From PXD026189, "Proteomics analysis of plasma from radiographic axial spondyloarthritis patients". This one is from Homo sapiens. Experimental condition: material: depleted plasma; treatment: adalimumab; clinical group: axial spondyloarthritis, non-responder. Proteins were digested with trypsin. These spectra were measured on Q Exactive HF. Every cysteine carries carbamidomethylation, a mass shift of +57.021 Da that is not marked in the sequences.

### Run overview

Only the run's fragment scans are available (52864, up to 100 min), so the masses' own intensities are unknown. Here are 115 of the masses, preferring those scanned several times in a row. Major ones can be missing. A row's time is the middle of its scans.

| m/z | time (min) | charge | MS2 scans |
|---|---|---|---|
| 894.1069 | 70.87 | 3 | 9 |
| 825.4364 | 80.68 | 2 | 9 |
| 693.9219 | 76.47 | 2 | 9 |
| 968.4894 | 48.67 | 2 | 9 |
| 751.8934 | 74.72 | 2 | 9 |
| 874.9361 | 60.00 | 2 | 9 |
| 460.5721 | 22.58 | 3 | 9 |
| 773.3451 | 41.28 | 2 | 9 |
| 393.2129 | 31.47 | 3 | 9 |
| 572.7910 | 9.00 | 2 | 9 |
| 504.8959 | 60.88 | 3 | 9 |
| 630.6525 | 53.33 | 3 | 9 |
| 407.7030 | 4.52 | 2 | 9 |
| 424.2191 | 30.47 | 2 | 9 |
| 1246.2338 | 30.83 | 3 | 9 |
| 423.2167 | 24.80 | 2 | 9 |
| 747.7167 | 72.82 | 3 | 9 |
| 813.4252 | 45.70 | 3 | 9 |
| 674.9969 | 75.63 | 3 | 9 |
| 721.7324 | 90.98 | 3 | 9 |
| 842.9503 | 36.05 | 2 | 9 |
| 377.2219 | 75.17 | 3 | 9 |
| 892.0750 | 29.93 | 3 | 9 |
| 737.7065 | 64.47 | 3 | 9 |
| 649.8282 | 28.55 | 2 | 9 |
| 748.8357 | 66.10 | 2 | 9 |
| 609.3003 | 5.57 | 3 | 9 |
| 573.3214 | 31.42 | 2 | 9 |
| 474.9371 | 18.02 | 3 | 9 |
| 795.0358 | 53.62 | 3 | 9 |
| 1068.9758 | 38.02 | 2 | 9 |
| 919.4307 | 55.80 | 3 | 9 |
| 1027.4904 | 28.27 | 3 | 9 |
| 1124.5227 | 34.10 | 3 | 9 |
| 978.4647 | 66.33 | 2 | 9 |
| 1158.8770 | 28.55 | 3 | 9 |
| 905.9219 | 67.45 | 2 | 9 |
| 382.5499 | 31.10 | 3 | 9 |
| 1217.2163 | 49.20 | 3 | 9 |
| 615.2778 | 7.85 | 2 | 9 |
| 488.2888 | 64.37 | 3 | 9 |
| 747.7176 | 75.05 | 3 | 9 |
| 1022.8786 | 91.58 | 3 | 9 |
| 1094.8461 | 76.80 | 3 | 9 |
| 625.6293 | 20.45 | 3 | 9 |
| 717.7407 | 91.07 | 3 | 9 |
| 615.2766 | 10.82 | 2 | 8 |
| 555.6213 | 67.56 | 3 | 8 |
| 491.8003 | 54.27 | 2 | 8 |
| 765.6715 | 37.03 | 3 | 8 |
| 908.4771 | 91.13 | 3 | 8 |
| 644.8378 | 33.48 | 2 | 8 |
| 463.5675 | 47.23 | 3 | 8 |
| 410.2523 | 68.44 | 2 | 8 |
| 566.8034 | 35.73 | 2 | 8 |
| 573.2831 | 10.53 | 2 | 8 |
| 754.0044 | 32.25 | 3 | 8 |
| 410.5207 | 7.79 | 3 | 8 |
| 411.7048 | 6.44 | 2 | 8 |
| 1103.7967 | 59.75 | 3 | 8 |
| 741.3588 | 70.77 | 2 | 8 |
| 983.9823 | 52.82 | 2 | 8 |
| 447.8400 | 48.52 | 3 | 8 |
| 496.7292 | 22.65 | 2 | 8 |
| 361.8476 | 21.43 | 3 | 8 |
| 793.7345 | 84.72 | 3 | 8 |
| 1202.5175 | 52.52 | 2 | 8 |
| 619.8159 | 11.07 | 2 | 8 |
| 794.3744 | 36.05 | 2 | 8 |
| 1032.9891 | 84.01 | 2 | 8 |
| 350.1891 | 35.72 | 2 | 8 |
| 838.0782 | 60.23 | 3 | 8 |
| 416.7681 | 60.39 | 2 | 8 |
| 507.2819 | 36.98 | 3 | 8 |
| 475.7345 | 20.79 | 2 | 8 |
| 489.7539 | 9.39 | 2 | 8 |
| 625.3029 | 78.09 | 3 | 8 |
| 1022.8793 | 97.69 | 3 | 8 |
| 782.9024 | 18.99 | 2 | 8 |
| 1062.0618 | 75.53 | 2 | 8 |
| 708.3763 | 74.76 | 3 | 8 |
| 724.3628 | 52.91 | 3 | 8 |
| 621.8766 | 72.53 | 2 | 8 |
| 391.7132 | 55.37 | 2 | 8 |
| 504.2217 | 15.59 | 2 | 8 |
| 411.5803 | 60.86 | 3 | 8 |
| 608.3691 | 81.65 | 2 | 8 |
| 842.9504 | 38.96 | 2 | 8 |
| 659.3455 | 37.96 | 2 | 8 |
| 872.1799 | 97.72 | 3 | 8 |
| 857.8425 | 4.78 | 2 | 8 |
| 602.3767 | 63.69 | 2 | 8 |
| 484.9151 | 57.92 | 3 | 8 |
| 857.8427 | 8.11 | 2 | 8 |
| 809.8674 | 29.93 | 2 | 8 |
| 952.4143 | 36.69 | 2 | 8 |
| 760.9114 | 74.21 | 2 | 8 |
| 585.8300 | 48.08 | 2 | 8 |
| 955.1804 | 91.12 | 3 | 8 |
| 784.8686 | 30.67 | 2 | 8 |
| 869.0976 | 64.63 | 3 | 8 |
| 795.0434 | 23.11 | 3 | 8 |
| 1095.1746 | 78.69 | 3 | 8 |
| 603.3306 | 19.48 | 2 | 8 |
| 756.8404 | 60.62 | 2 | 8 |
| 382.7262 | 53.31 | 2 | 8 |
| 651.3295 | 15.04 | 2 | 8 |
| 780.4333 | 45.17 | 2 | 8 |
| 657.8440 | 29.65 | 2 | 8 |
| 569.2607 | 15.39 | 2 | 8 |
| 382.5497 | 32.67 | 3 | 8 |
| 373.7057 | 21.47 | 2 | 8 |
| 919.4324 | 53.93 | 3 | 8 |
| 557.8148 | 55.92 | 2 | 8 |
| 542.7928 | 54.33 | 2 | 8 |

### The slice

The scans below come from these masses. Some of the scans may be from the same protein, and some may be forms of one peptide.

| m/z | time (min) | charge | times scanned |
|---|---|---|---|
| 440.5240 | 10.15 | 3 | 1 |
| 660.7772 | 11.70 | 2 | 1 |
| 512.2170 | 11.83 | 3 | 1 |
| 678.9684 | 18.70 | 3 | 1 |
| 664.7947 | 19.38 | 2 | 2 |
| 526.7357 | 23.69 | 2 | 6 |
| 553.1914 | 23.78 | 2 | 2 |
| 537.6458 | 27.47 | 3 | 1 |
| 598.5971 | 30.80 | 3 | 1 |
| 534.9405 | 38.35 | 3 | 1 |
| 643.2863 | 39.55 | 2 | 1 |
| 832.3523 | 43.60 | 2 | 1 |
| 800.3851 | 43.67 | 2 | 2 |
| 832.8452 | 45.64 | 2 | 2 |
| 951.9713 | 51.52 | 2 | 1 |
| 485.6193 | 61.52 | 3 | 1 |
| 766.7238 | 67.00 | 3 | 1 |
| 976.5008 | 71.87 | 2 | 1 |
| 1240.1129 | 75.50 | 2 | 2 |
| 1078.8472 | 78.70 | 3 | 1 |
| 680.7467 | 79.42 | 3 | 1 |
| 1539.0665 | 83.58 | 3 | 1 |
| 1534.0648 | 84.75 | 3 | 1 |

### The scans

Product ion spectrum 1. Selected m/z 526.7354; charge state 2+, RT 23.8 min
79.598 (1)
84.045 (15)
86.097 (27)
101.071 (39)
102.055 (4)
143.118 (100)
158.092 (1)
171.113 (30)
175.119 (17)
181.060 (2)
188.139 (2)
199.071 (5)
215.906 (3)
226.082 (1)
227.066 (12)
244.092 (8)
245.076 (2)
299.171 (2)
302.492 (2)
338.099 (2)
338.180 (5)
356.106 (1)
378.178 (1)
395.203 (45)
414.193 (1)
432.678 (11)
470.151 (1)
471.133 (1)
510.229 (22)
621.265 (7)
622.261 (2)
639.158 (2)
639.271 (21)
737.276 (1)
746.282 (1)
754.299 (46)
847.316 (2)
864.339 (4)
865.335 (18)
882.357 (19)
Ion assignments: 175.119 -> y1 +R, 338.180 -> y2 +Y, 395.203 -> y3 +G, 510.229 -> y4 +D, 639.271 -> y5 +E, 754.299 -> y6 +D, 882.357 -> y7 +Q, 171.113 -> b2 +GL, 299.171 -> b3 +Q, 414.193 -> b4 +D, 158.092 -> y1-NH3, 378.178 -> y3-NH3, 621.265 -> y5-H2O, 737.276 -> y6-NH3, 864.339 -> y7-H2O, 865.335 -> y7-NH3, 432.678 -> y7-H2O 2+, 143.118 -> a2, 227.066 -> internal DE-H2O, 244.092 -> internal QD, 245.076 -> internal DE, 84.045 -> immonium E-H2O, 86.097 -> immonium L/I, 101.071 -> immonium Q, 102.055 -> immonium E
Interpretation: GLQDEDGYR [0.99]

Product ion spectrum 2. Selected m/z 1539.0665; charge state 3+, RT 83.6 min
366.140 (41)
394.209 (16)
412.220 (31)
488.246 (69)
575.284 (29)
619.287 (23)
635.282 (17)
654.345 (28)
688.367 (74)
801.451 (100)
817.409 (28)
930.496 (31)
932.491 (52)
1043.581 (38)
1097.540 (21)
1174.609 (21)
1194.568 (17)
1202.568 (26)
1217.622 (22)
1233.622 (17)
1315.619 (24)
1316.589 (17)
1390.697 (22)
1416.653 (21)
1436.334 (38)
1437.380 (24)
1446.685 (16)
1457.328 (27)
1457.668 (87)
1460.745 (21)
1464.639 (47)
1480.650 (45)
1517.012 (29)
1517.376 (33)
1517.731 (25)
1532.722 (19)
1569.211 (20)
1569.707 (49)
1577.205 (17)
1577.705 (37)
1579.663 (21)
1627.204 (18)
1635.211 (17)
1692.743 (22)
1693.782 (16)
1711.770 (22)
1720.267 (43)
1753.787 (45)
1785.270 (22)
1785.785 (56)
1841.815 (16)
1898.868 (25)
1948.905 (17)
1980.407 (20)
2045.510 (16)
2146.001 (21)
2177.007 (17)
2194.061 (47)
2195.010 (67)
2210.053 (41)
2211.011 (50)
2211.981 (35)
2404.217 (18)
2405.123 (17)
Ion assignments: 488.246 -> y4, 635.282 -> y5 +M(+15.99), 1480.650 -> y12, 2211.011 -> y18, 1577.705 -> y27 2+, 1635.211 -> y28 2+ +D, 1720.267 -> y30 2+ +GL, 1785.785 -> y31 2+ +M, 1898.868 -> y33 2+ +LI, 1980.407 -> y34 2+ +Y, 1457.668 -> y38 3+, 654.345 -> b6, 817.409 -> b7 +Y, 930.496 -> b8 +L, 1043.581 -> b9 +I, 1174.609 -> b10 +M, 1711.770 -> y30-NH3 2+, 1753.787 -> y31-CH4SO 2+, 2177.007 -> y38-H2O 2+, 1532.722 -> precursor-NH3 3+, 412.220 -> internal EPGK, 575.284 -> internal PGKEY, 688.367 -> internal PGKEYL
Interpretation: LEPGKEYLIMGLDGATYDLEGHPQ(+0.98)YLLDSNSWIEEM(+15.99)PSER isolated at M+2 [0.55]; alternatively LEPGKEYLIM(+15.99)GLDGATYDLEGHPQYLLDSNSWIEEMPSER isolated at M+3 [0.30]; alternatively something unlisted [0.15]

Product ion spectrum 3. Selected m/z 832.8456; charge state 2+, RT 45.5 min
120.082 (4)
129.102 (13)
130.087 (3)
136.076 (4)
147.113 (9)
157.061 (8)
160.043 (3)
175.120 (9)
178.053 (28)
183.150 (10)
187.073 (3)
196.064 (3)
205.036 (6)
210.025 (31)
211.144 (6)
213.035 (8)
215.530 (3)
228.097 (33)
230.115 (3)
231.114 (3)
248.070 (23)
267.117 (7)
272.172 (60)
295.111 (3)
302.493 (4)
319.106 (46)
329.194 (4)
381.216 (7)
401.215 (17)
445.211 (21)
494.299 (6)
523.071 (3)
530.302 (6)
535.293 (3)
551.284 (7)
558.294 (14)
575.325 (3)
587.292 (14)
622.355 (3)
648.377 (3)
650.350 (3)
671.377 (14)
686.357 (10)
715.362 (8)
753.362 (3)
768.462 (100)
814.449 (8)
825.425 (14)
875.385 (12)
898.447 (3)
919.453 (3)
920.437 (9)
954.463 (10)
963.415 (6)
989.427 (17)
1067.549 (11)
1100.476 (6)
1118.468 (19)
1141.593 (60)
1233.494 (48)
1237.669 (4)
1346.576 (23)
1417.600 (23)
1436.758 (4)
Ion assignments: 175.120 -> y1 +R, 272.172 -> y2 +P, 401.215 -> y3 +E, 587.292 -> y4 +W, 715.362 -> y5 +Q, 875.385 -> y6 +C, 989.427 -> y7 +N, 1118.468 -> y8 +Q(+0.98), 1233.494 -> y9 +D, 1346.576 -> y10 +L, 1417.600 -> y11 +A, 248.070 -> b2 +SC, 319.106 -> b3 +A
Interpretation: SCALDQ(+0.98)NCQWEPR [0.99]

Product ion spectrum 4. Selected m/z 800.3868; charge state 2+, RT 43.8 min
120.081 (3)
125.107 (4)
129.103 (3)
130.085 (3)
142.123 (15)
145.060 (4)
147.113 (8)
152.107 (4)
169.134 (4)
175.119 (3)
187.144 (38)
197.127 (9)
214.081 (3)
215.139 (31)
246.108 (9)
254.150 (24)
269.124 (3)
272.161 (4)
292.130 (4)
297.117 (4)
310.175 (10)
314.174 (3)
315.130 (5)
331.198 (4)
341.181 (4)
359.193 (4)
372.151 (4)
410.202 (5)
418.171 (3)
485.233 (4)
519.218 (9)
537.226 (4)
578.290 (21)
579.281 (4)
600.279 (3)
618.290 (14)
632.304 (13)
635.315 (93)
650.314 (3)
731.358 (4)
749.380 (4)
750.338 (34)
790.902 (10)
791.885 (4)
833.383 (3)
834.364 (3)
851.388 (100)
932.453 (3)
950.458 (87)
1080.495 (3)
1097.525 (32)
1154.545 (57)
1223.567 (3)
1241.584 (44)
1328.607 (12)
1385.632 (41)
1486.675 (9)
Ion assignments: 147.113 -> y1 +K, 310.175 -> y2 +Y, 578.290 -> y5 +PGN, 635.315 -> y6 +G, 750.338 -> y7 +D, 851.388 -> y8 +T, 950.458 -> y9 +V, 1097.525 -> y10 +F, 1154.545 -> y11 +G, 1241.584 -> y12 +S, 1328.607 -> y13 +S, 1385.632 -> y14 +G, 1486.675 -> y15 +T, 215.139 -> b2 +LT, 272.161 -> b3 +G, 359.193 -> b4 +S, 650.314 -> b7 +SGF, 749.380 -> b8 +V, 129.103 -> y1-H2O, 130.085 -> y1-NH3, 618.290 -> y6-NH3, 833.383 -> y8-H2O, 834.364 -> y8-NH3, 932.453 -> y9-H2O, 1080.495 -> y10-NH3, 1223.567 -> y12-H2O, 197.127 -> b2-H2O, 254.150 -> b3-H2O, 341.181 -> b4-H2O, 485.233 -> b6-H2O, 632.304 -> b7-H2O, 187.144 -> a2, 331.198 -> a4, 145.060 -> internal GS, 246.108 -> internal TGS, 269.124 -> internal PGN, 292.130 -> internal SGF, 120.081 -> immonium F
Interpretation: LTGSSGFVTDGPGNYK [0.99]

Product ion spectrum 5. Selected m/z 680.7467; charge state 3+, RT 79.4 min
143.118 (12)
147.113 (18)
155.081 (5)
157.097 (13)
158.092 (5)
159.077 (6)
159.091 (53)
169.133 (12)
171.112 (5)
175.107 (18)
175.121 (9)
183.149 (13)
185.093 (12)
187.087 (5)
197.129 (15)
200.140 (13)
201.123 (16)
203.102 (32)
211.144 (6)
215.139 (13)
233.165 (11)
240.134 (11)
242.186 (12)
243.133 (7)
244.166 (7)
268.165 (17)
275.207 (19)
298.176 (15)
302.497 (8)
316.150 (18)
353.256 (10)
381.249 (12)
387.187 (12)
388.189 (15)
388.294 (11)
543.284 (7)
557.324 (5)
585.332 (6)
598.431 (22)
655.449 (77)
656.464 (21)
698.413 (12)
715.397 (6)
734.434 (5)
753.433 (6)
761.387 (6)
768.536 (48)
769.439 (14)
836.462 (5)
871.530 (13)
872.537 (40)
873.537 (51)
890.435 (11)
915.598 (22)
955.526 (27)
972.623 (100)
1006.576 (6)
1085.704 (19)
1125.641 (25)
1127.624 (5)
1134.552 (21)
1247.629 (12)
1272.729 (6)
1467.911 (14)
Ion assignments: 175.121 -> y1 +R, 656.464 -> y5, 171.112 -> b2 +VA, 158.092 -> y1-NH3, 143.118 -> a2, 200.140 -> a3
Interpretation: VAGLLEDTFPGLLGLRVLR isolated at M+1 [0.25]; alternatively something unlisted [0.75]

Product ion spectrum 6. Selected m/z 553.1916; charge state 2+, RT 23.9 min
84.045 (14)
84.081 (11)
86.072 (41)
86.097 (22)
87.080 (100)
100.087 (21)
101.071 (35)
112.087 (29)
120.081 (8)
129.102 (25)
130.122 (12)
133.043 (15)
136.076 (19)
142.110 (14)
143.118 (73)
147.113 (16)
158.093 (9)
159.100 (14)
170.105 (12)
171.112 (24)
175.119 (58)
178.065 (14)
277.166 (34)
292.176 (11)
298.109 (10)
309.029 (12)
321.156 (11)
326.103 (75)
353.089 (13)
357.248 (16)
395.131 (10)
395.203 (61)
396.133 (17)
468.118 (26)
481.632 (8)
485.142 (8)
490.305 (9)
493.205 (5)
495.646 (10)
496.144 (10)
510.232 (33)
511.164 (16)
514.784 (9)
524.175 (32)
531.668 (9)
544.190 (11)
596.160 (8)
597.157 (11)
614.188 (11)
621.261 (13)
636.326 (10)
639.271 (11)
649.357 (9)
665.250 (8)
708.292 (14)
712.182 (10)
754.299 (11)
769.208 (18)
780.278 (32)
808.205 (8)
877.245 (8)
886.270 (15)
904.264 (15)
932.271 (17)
Relative to scan 1, this peptide measures about 52.91 Da heavier. Recurring here: that scan's b2, y1, y3, y4 and y5.
Ion assignments: 175.119 -> y1 +R, 395.203 -> y3 +GY, 510.232 -> y4 +D, 639.271 -> y5 +E, 171.112 -> b2 +GL, 158.093 -> y1-NH3, 321.156 -> y2-NH3, 493.205 -> y4-NH3, 621.261 -> y5-H2O, 143.118 -> a2, 544.190 -> precursor-H2O 2+, 84.045 -> immonium E-H2O, 86.097 -> immonium L/I, 101.071 -> immonium Q, 112.087 -> immonium R-NH3, 136.076 -> immonium Y
Interpretation: GLQDEDGYR, carrying an iron(III) ion in place of three protons (+52.911 Da) at an undetermined site [0.90]

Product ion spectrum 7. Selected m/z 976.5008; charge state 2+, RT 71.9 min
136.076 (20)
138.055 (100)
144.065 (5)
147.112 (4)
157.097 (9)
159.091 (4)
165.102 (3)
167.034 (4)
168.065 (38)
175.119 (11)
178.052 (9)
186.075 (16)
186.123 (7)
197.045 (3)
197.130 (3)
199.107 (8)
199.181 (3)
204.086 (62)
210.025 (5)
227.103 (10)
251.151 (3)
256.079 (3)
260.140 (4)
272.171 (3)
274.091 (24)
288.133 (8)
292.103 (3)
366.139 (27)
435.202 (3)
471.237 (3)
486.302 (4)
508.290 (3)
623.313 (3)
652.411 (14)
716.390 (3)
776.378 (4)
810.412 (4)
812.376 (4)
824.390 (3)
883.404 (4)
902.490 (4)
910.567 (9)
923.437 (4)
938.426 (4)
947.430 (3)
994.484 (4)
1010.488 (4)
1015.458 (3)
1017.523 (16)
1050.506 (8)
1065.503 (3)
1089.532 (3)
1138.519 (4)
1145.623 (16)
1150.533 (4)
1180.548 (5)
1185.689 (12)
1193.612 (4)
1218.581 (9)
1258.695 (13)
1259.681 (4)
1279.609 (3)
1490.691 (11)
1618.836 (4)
Ion assignments: 175.119 -> y1 +R, 272.171 -> y2 +P, 486.302 -> y4 +TL, 716.390 -> y6 +TE, 902.490 -> y8 +SV, 1017.523 -> y9 +D, 1145.623 -> y10 +K, 1258.695 -> y11 +L, 1618.836 -> y14 +TCV, 435.202 -> b3 +WFT, 1050.506 -> b8, 159.091 -> immonium W
Interpretation: WFTCVLKDSVTETLPR [0.99]

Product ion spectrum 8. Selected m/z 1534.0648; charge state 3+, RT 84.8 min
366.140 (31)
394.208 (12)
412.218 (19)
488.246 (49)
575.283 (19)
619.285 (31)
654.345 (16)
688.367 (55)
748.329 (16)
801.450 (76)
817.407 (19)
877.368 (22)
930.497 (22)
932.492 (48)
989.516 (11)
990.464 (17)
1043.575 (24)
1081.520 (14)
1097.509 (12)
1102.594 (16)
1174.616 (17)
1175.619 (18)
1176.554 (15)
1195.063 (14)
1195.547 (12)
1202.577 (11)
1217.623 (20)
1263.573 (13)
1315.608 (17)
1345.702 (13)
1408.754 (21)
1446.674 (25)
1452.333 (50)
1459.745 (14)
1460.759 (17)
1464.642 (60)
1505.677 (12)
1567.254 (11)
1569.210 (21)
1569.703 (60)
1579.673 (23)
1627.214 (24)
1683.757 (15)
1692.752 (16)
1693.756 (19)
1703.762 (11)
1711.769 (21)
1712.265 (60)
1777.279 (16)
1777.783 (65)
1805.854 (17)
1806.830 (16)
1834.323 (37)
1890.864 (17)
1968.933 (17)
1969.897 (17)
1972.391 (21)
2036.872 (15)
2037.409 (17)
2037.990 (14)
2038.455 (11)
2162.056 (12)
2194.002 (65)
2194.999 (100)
Ion assignments: none
Interpretation: not identified

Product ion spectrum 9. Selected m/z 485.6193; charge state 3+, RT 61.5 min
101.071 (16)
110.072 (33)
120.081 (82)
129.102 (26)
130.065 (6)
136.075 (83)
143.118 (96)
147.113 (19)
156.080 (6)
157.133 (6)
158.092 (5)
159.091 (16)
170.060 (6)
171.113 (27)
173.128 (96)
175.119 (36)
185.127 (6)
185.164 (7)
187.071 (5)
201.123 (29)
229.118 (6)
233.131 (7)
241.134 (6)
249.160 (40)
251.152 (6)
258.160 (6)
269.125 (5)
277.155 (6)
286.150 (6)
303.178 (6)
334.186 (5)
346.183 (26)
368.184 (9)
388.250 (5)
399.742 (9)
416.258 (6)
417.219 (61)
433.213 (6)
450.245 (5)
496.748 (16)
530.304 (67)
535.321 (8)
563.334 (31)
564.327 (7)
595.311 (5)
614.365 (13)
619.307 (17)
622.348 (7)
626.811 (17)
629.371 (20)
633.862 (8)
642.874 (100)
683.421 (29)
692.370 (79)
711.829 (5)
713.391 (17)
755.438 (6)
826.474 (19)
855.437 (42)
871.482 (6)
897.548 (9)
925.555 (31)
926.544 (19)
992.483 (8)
Ion assignments: 175.119 -> y1 +R, 346.183 -> y3 +GN, 417.219 -> y4 +A, 530.304 -> y5 +L, 629.371 -> y6 +V, 614.365 -> y11 2+, 642.874 -> y12 2+ +G, 171.113 -> b2 +GL, 713.391 -> b7, 826.474 -> b8 +L, 925.555 -> b9 +V, 158.092 -> y1-NH3, 633.862 -> y12-H2O 2+, 143.118 -> a2, 897.548 -> a9
Interpretation: GLGSLRELVLAGNR [0.99]

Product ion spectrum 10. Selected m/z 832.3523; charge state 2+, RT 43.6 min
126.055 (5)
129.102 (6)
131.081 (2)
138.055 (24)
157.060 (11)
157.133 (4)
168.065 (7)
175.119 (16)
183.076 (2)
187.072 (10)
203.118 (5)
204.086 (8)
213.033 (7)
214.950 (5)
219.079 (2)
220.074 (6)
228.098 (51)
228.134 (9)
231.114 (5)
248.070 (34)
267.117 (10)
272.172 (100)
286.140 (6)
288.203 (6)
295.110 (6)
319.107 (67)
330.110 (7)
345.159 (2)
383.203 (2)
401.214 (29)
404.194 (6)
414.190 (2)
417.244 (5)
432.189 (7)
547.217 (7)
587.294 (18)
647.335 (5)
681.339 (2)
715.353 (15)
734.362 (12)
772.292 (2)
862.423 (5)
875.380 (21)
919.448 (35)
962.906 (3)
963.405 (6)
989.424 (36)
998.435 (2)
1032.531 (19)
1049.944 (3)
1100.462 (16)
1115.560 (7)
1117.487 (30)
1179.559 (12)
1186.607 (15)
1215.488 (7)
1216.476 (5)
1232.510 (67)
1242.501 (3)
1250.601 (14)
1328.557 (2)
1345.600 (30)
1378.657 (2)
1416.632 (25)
Relative to scan 3, the neutral mass is about 0.99 Da lighter. The peaks in common include that scan's b3, y1, y2, y3, y4, y5, y6 and y7. Moved by the same mass: that scan's y8 to 1117.487, y9 to 1232.510, y10 to 1345.600, y11 to 1416.632.
Ion assignments: 175.119 -> y1 +R, 272.172 -> y2 +P, 401.214 -> y3 +E, 587.294 -> y4 +W, 715.353 -> y5 +Q, 875.380 -> y6 +C, 989.424 -> y7 +N, 1117.487 -> y8 +Q, 1232.510 -> y9 +D, 1345.600 -> y10 +L, 1416.632 -> y11 +A, 248.070 -> b2 +SC, 319.107 -> b3 +A, 432.189 -> b4 +L, 547.217 -> b5 +D, 383.203 -> y3-H2O, 1100.462 -> y8-NH3, 1215.488 -> y9-NH3, 1328.557 -> y10-NH3, 772.292 -> b7-NH3, 220.074 -> a2, 404.194 -> a4, 345.159 -> internal CAL
Interpretation: SCALDQNCQWEPR [0.99]

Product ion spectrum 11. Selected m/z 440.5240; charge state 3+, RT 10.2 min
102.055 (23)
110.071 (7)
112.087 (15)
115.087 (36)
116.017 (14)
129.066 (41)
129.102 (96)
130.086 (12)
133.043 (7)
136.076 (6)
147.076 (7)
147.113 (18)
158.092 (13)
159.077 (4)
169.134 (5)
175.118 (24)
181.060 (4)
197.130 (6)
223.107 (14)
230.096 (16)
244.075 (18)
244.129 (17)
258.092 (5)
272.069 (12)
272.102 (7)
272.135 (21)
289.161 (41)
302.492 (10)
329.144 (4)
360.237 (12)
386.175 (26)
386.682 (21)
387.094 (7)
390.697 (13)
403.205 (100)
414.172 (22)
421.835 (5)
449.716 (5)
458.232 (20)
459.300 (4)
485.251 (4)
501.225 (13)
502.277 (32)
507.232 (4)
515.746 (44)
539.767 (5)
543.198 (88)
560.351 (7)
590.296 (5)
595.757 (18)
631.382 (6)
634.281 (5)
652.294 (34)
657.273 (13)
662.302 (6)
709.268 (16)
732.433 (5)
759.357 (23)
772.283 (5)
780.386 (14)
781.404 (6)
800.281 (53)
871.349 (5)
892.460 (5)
Ion assignments: 175.118 -> y1 +R, 289.161 -> y3 +GG, 403.205 -> y4 +N, 502.277 -> y5 +V, 662.302 -> y6 +C, 759.357 -> y7 +P, 458.232 -> y8 2+ +R, 515.746 -> y9 2+ +D, 595.757 -> y10 2+ +C, 158.092 -> y1-NH3, 272.135 -> y3-NH3, 386.175 -> y4-NH3, 485.251 -> y5-NH3, 449.716 -> y8-NH3 2+, 507.232 -> y9-NH3 2+, 272.069 -> b2-H2O, 387.094 -> b3-H2O, 543.198 -> b4-H2O, 272.102 -> b4-H2O 2+, 800.281 -> b6-H2O, 102.055 -> a1, 230.096 -> internal PC-CO, 258.092 -> internal PC, 112.087 -> immonium R-NH3, 133.043 -> immonium C(cam)
Interpretation: ECDRPCVNGGR [0.99]
Likely interfering peptide: AATGECTATVGKR, charge 3, m/z 441.22; its peaks: 244.129 -> b3, 360.237 -> y3, 459.300 -> y4, 560.351 -> y5, 732.433 -> y7

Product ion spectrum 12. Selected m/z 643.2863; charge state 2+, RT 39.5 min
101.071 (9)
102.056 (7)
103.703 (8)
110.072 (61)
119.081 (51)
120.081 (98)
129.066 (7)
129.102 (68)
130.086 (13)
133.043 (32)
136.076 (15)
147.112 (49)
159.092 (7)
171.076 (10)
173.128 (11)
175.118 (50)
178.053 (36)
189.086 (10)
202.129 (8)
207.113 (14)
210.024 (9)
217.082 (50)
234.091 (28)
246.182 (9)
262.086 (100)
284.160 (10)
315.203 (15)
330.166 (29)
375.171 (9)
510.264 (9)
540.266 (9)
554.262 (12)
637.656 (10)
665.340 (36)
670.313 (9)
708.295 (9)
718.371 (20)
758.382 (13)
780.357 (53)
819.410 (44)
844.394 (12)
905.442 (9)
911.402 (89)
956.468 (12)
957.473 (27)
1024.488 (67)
Ion assignments: 175.118 -> y1 +R, 665.340 -> y6, 780.357 -> y7 +N(+0.98), 911.402 -> y8 +M, 1024.488 -> y9 +I, 262.086 -> b2 +TC, 375.171 -> b3 +I, 234.091 -> a2, 133.043 -> immonium C(cam), 136.076 -> immonium Y
Interpretation: TCIMN(+0.98)NGVGYR [0.95]

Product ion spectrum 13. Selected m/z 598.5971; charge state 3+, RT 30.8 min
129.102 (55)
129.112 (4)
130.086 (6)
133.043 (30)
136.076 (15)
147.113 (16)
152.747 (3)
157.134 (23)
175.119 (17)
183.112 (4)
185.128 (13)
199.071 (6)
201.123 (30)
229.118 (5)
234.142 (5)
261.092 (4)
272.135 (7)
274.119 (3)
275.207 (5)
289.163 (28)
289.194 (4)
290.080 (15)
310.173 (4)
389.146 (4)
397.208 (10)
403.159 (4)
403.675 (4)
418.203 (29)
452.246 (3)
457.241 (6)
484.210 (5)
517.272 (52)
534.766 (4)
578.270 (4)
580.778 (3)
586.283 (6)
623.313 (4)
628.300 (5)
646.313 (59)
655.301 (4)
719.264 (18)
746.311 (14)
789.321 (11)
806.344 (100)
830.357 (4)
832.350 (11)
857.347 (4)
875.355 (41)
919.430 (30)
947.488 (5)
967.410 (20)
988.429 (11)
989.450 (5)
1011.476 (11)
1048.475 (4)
Ion assignments: 175.119 -> y1 +R, 289.163 -> y2 +N, 418.203 -> y3 +E, 517.272 -> y4 +V, 646.313 -> y5 +E, 806.344 -> y6 +C, 403.675 -> y6 2+, 919.430 -> y7 +L, 1048.475 -> y8 +Q(+0.98), 457.241 -> b5, 586.283 -> b6 +E, 746.311 -> b7 +C, 875.355 -> b8 +Q(+0.98), 988.429 -> b9 +L, 272.135 -> y2-NH3, 628.300 -> y5-H2O, 789.321 -> y6-NH3, 857.347 -> b8-H2O, 129.102 -> a2, 201.123 -> internal EV-CO, 229.118 -> internal EV, 290.080 -> internal EC, 389.146 -> internal CEV, 129.112 -> immonium R, 133.043 -> immonium C(cam)
Interpretation: GVKGDECQ(+0.98)LCEVENR [0.99]

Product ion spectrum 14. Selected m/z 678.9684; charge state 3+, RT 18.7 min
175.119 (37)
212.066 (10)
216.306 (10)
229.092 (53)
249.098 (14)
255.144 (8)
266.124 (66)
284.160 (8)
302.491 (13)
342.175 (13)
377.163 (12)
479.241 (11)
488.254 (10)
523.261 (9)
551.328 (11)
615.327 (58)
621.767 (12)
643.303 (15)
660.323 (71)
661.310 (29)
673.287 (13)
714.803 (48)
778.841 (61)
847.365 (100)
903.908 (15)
Ion assignments: 175.119 -> y1 +R, 621.767 -> y10 2+, 714.803 -> y11 2+ +W, 778.841 -> y12 2+ +Q, 847.365 -> y13 2+ +H, 903.908 -> y14 2+ +I, 229.092 -> b2 +NN, 342.175 -> b3 +I, 479.241 -> b4 +H, 212.066 -> b2-NH3, 673.287 -> precursor-NH3 3+, 266.124 -> internal HQ
Interpretation: NNIHQWCGSNSNRYER [0.90]

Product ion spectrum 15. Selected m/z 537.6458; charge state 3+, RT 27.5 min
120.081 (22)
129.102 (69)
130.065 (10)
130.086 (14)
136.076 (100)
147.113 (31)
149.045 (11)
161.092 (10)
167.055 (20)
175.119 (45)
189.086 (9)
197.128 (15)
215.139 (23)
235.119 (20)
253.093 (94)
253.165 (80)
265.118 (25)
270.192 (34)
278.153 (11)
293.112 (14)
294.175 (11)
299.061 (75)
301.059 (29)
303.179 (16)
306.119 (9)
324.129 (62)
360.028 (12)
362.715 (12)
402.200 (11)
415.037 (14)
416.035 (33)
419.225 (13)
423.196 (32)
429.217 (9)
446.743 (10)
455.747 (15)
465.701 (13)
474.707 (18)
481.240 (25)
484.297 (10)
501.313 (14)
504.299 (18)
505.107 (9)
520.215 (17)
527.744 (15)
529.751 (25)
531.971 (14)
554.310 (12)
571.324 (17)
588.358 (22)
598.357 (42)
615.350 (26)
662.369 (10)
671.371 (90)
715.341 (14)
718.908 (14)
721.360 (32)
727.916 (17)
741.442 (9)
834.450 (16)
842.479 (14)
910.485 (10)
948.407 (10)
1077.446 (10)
Ion assignments: 175.119 -> y1 +R, 588.358 -> y5, 671.371 -> y12 2+, 270.192 -> b2 +IR, 504.299 -> b4 +PH, 303.179 -> b5 2+ +T, 910.485 -> b8 +FTG, 455.747 -> b8 2+, 718.908 -> b13 2+, 484.297 -> y4-NH3, 571.324 -> y5-NH3, 741.442 -> y7-NH3, 842.479 -> y8-NH3, 662.369 -> y12-H2O 2+, 253.165 -> b2-NH3, 294.175 -> b5-H2O 2+, 446.743 -> b8-H2O 2+, 531.971 -> precursor-NH3 3+, 419.225 -> internal FTGL, 120.081 -> immonium F
Interpretation: IRPHTFTGLSGLRR [0.90]

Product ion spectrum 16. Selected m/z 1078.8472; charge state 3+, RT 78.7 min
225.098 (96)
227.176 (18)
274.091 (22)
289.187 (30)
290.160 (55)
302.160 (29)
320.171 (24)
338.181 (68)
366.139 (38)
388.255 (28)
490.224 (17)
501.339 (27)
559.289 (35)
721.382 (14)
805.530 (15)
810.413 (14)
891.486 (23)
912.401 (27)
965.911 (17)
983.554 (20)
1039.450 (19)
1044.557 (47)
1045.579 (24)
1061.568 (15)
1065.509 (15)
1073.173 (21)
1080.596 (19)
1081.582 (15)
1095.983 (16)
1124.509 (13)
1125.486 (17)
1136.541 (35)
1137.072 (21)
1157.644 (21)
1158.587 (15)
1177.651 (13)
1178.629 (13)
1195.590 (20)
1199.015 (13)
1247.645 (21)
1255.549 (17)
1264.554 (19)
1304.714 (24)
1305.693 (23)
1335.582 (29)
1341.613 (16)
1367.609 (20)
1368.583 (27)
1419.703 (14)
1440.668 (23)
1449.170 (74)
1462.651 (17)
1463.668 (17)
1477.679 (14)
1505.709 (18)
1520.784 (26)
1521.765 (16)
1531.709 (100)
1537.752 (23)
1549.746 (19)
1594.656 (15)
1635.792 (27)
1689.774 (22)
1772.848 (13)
Ion assignments: 289.187 -> y3 +AAK, 388.255 -> y4 +V, 501.339 -> y5 +I, 1044.557 -> y10, 1157.644 -> y11 +L, 1304.714 -> y12 +F, 1520.784 -> y14 +TD, 1635.792 -> y15 +D, 1772.848 -> y16 +H, 1449.170 -> y25 2+, 1505.709 -> y26 2+ +I, 225.098 -> b2 +HS, 338.181 -> b3 +I, 1065.509 -> b9, 1462.651 -> b12 +SFY, 965.911 -> b16 2+, 1039.450 -> b17 2+ +F, 1095.983 -> b18 2+ +L, 1124.509 -> b19 2+ +G, 1367.609 -> b23 2+, 1440.668 -> y25-NH3 2+, 320.171 -> b3-H2O, 1073.173 -> precursor-NH3 3+
Interpretation: HSIPVFCHSSFYHDTDFLGEELDIVAAK [0.90]

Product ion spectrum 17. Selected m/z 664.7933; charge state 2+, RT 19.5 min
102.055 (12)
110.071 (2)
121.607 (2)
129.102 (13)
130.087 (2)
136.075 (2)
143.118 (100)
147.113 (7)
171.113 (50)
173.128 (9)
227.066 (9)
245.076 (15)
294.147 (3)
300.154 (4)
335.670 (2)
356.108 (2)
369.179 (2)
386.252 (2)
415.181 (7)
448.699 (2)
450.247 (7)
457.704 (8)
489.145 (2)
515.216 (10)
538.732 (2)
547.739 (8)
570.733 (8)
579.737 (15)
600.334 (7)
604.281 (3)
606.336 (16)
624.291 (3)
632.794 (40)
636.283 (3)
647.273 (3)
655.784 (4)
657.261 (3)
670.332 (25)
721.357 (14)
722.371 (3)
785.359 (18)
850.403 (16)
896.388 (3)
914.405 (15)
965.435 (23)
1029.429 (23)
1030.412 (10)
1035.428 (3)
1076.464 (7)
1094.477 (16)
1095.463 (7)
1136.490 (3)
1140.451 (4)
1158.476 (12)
Ion assignments: 147.113 -> y1 +K, 294.147 -> y2 +M(+15.99), 450.247 -> y3 +R, 670.332 -> y5 +GY, 335.670 -> y5 2+, 785.359 -> y6 +D, 914.405 -> y7 +E, 457.704 -> y7 2+, 1029.429 -> y8 +D, 515.216 -> y8 2+, 1158.476 -> y9 +Q(+0.98), 579.737 -> y9 2+, 636.283 -> y10 2+ +L, 171.113 -> b2 +GL, 300.154 -> b3 +Q(+0.98), 415.181 -> b4 +D, 1035.428 -> b9, 129.102 -> y1-H2O, 130.087 -> y1-NH3, 386.252 -> y3-CH4SO, 606.336 -> y5-CH4SO, 721.357 -> y6-CH4SO, 850.403 -> y7-CH4SO, 896.388 -> y7-H2O, 448.699 -> y7-H2O 2+, 965.435 -> y8-CH4SO, 1094.477 -> y9-CH4SO, 1140.451 -> y9-H2O, 547.739 -> y9-CH4SO 2+, 570.733 -> y9-H2O 2+, 604.281 -> y10-CH4SO 2+, 143.118 -> a2, 632.794 -> precursor-CH4SO 2+, 655.784 -> precursor-H2O 2+, 245.076 -> internal Q(+0.98)D, 489.145 -> internal Q(+0.98)DED, 102.055 -> immonium E, 136.075 -> immonium Y
Interpretation: GLQ(+0.98)DEDGYRM(+15.99)K [0.99]

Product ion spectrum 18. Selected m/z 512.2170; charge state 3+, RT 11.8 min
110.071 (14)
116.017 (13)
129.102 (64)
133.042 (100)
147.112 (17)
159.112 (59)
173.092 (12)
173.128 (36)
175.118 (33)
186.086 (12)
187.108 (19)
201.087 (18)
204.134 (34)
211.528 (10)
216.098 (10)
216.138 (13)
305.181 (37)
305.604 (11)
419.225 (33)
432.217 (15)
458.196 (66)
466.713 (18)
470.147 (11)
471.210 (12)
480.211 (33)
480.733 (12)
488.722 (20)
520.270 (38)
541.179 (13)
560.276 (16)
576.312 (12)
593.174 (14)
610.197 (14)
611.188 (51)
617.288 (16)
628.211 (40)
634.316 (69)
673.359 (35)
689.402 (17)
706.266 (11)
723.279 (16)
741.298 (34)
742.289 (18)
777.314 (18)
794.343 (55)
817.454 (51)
Ion assignments: 147.112 -> y1 +K, 204.134 -> y2 +G, 305.181 -> y3 +T, 419.225 -> y4 +N, 520.270 -> y5 +T, 634.316 -> y6 +N, 794.343 -> y7 +C, 470.147 -> b4, 541.179 -> b5 +A, 628.211 -> b6 +S, 741.298 -> b7 +L, 129.102 -> y1-H2O, 187.108 -> y2-NH3, 617.288 -> y6-NH3, 777.314 -> y7-NH3, 488.722 -> y9-H2O 2+, 610.197 -> b6-H2O, 611.188 -> b6-NH3, 305.604 -> b6-H2O 2+, 723.279 -> b7-H2O, 133.042 -> a1, 216.098 -> internal NT, 110.071 -> immonium H
Interpretation: CN(+0.98)GHASLCNTNTGK [0.95]

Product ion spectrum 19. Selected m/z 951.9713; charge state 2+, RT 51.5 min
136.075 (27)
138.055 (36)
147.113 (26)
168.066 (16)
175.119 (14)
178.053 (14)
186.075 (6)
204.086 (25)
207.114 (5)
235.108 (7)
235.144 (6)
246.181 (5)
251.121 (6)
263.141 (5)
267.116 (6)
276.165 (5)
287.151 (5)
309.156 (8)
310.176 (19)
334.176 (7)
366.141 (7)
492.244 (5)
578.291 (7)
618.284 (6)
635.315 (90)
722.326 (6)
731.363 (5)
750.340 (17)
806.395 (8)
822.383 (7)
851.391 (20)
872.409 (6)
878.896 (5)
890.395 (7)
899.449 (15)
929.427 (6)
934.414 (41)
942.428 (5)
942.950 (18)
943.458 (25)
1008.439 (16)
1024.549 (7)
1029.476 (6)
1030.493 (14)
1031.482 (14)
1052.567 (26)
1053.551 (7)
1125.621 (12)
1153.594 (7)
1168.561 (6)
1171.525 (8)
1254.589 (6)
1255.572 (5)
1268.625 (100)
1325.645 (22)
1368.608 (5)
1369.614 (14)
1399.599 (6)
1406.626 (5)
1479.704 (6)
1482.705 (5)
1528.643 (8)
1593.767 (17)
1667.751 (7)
Relative to scan 4, the neutral mass is about 303.17 Da heavier. Shared peaks include scan 4's y1, y2, y5, y6, y7 and y8.
Ion assignments: 147.113 -> y1 +K, 310.176 -> y2 +Y, 578.291 -> y5 +PGN, 635.315 -> y6 +G, 750.340 -> y7 +D, 851.391 -> y8 +T, 1153.594 -> b11, 1268.625 -> b12 +D, 1325.645 -> b13 +G, 1593.767 -> b16 +PGN, 618.284 -> y6-NH3, 1368.608 -> y14-NH3, 287.151 -> b2-NH3, 731.363 -> b15-H2O 2+, 943.458 -> precursor-NH3 2+, 136.075 -> immonium Y
Interpretation: FRLTGSSGFVTDGPGNYK [0.90]

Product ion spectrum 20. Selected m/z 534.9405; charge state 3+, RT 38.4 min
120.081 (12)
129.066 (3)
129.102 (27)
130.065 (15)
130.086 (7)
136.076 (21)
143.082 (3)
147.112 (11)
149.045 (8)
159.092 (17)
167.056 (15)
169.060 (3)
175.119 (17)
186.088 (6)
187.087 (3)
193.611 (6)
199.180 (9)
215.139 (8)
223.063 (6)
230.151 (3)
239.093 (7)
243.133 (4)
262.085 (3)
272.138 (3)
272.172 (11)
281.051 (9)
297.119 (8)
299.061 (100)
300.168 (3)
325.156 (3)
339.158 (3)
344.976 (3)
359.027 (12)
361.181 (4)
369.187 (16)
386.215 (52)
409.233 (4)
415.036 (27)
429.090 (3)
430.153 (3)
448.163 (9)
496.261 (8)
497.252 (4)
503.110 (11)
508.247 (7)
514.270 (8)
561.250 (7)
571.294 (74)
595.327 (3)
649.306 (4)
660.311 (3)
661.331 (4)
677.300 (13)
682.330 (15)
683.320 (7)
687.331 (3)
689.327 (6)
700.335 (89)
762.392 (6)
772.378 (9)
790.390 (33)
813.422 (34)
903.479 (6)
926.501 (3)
Ion assignments: 175.119 -> y1 +R, 386.215 -> y3 +PN, 193.611 -> y3 2+, 514.270 -> y4 +Q, 571.294 -> y5 +G, 700.335 -> y6 +E, 813.422 -> y7 +I, 926.501 -> y8 +L, 687.331 -> y11 2+ +CTW, 230.151 -> b2 +TK, 677.300 -> b5 +CTW, 339.158 -> b5 2+, 790.390 -> b6 +L, 903.479 -> b7 +I, 272.138 -> y2-NH3, 369.187 -> y3-NH3, 496.261 -> y4-H2O, 497.252 -> y4-NH3, 682.330 -> y6-H2O, 772.378 -> b6-H2O, 508.247 -> b8-NH3 2+, 762.392 -> a6, 186.088 -> internal GQ, 215.139 -> internal IE-CO, 243.133 -> internal IE, 262.085 -> internal CT, 300.168 -> internal WL, 430.153 -> internal CTW-H2O, 448.163 -> internal CTW, 561.250 -> internal CTWL, 159.092 -> immonium W
Interpretation: TKCTWLIEGQPNR [0.99]

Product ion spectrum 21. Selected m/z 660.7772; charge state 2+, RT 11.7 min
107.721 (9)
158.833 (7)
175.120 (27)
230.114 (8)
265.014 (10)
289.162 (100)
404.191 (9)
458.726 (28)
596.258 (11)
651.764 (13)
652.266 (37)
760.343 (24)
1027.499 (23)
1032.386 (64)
Compared with scan 11, the neutral mass is about 0.99 Da heavier. Shared peaks include that scan's y1 and y3. Moved by the same mass, divided by the ion's charge: that scan's y4 to 404.191, y7 to 760.343, y8 2+ to 458.726, y10 2+ to 596.258.
Ion assignments: 175.120 -> y1 +R, 289.162 -> y3 +GG, 404.191 -> y4 +N(+0.98), 760.343 -> y7 +PCV, 458.726 -> y8 2+ +R, 596.258 -> y10 2+ +CD, 1032.386 -> b8, 651.764 -> precursor-H2O 2+, 652.266 -> precursor-NH3 2+
Interpretation: ECDRPCVN(+0.98)GGR [0.99]

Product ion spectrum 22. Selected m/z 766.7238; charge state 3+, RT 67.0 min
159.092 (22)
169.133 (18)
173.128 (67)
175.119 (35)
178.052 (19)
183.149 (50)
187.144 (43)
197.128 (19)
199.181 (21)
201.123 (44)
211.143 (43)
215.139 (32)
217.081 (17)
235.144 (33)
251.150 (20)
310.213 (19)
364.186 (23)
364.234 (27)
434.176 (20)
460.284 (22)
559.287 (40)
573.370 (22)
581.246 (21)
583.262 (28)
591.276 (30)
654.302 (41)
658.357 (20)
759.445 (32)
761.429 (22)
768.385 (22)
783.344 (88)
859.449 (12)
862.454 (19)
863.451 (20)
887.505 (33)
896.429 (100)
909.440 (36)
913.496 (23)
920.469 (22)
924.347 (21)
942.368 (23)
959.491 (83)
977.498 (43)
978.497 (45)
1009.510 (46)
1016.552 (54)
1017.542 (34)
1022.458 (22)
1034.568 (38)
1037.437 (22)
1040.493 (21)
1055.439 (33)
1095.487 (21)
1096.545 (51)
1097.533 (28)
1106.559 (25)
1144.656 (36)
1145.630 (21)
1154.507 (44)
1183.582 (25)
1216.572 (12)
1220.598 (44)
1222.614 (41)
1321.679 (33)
Ion assignments: 175.119 -> y1 +R, 460.284 -> y4 +LTA, 573.370 -> y5 +I, 759.445 -> y6 +W, 887.505 -> y7 +Q, 1016.552 -> y8 +E, 1144.656 -> y9 +K, 859.449 -> y15 2+, 434.176 -> b4, 581.246 -> b5 +F, 942.368 -> b9, 1055.439 -> b10 +L, 1154.507 -> b11 +V, 924.347 -> b9-H2O, 1037.437 -> b10-H2O, 159.092 -> immonium W
Interpretation: (-17.03)-QGQHFCGGSLVKEQWILTAR [0.99]

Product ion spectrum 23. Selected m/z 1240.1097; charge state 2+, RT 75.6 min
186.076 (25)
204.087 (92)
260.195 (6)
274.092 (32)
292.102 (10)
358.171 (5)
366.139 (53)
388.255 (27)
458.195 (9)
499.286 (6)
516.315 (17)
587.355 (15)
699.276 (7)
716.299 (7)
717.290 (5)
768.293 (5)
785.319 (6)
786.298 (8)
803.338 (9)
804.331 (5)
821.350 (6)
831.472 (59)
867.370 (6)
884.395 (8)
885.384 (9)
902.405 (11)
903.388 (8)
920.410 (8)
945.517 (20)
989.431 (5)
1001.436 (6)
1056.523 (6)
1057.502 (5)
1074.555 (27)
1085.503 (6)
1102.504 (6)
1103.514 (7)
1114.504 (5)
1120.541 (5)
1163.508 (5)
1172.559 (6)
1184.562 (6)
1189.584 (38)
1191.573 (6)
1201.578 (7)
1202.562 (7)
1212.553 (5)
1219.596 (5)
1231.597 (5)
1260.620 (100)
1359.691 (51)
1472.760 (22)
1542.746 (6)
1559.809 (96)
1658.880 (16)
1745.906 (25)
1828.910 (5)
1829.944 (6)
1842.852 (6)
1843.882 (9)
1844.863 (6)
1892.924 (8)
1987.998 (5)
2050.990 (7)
Ion assignments: 260.195 -> y2 +LK, 388.255 -> y4 +GA, 516.315 -> y5 +Q, 587.355 -> y6 +A, 831.472 -> y8 +PF, 945.517 -> y9 +N, 1074.555 -> y10 +E, 1189.584 -> y11 +D, 1260.620 -> y12 +A, 1359.691 -> y13 +V, 1472.760 -> y14 +L, 1559.809 -> y15 +S, 1658.880 -> y16 +V, 1745.906 -> y17 +S, 1892.924 -> y18 +M(+15.99), 2050.990 -> y20 +GT, 358.171 -> b4, 821.350 -> b9, 920.410 -> b10 +V, 1120.541 -> b12 +SL, 1219.596 -> b13 +V, 499.286 -> y5-NH3, 1172.559 -> y11-NH3, 716.299 -> b8-H2O, 717.290 -> b8-NH3, 803.338 -> b9-H2O, 902.405 -> b10-H2O, 903.388 -> b10-NH3, 989.431 -> b11-H2O, 1102.504 -> b12-H2O, 1103.514 -> b12-NH3, 1201.578 -> b13-H2O, 1202.562 -> b13-NH3, 1231.597 -> precursor-NH3 2+
Interpretation: VSNGAGTM(+15.99)SVSLVADENPFAQGALK [0.99]

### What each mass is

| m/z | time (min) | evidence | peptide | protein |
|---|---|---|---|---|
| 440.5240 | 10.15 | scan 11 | ECDRPCVNGGR | ATRN |
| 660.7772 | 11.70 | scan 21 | ECDRPCVN(+0.98)GGR | ATRN |
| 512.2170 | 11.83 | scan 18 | CN(+0.98)GHASLCNTNTGK | ATRN |
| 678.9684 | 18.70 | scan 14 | NNIHQWCGSNSNRYER | GSN |
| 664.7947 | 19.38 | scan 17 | GLQ(+0.98)DEDGYRM(+15.99)K | C4B (or a close relative) |
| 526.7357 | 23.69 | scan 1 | GLQDEDGYR | C4B (or a close relative) |
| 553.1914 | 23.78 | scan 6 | GLQDEDGYR with an iron(III) ion in place of three protons (+52.911 Da) (unlocalised) | C4B (or a close relative) |
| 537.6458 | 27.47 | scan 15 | IRPHTFTGLSGLRR | IGFALS |
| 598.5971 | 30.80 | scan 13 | GVKGDECQ(+0.98)LCEVENR | ATRN |
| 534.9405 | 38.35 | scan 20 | TKCTWLIEGQPNR | ATRN |
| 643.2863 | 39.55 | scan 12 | TCIMN(+0.98)NGVGYR | MST1 |
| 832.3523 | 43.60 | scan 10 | SCALDQNCQWEPR | ATRN |
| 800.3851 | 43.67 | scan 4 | LTGSSGFVTDGPGNYK | ATRN |
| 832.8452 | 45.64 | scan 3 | SCALDQ(+0.98)NCQWEPR | ATRN |
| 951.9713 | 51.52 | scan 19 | FRLTGSSGFVTDGPGNYK | ATRN |
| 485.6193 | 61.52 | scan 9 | GLGSLRELVLAGNR | IGFALS |
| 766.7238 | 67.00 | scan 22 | (-17.03)-QGQHFCGGSLVKEQWILTAR | MST1 |
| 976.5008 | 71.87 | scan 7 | WFTCVLKDSVTETLPR | F11 |
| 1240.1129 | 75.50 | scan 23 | VSNGAGTM(+15.99)SVSLVADENPFAQGALK | GSN |
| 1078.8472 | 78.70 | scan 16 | HSIPVFCHSSFYHDTDFLGEELDIVAAK | F11 |
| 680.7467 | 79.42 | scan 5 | VAGLLEDTFPGLLGLRVLR isolated at M+1 (only a guess) | IGFALS, if the peptide is right |
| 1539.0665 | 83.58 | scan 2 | LEPGKEYLIMGLDGATYDLEGHPQ(+0.98)YLLDSNSWIEEM(+15.99)PSER isolated at M+2 (modification uncertain) | C4B (or a close relative) |
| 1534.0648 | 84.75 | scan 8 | unknown | - |

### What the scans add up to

- Scans 1, 2, 6 and 17: 3 peptides of Complement C4-B (C4B, P0C0L5). These scans cover residues 1605-1615 and 1677-1716 of its 1744 residues. Each could also come from a close relative.
- Scans 3, 4, 10, 11, 13, 18, 19, 20 and 21: 7 peptides of Attractin (ATRN, O75882). These scans cover residues 100-110, 136-153, 156-168, 764-776, 1111-1124 and 1131-1145 of its 1429 residues.
- Scans 7 and 16: 2 peptides of Coagulation factor XI (F11, P03951). These scans cover residues 73-88 and 285-312 of its 625 residues.
- Scans 9 and 15: 2 peptides of Insulin-like growth factor-binding protein complex acid labile subunit (IGFALS, P35858). These scans cover residues 192-205 and 401-414 of its 605 residues. Scan 5 may belong here too.
- Scans 12 and 22: 2 peptides of Hepatocyte growth factor-like protein (MST1, P26927). These scans cover residues 109-119 and 502-521 of its 711 residues.
- Scans 14 and 23: 2 peptides of Gelsolin (GSN, P06396). These scans cover residues 222-237 and 303-327 of its 782 residues.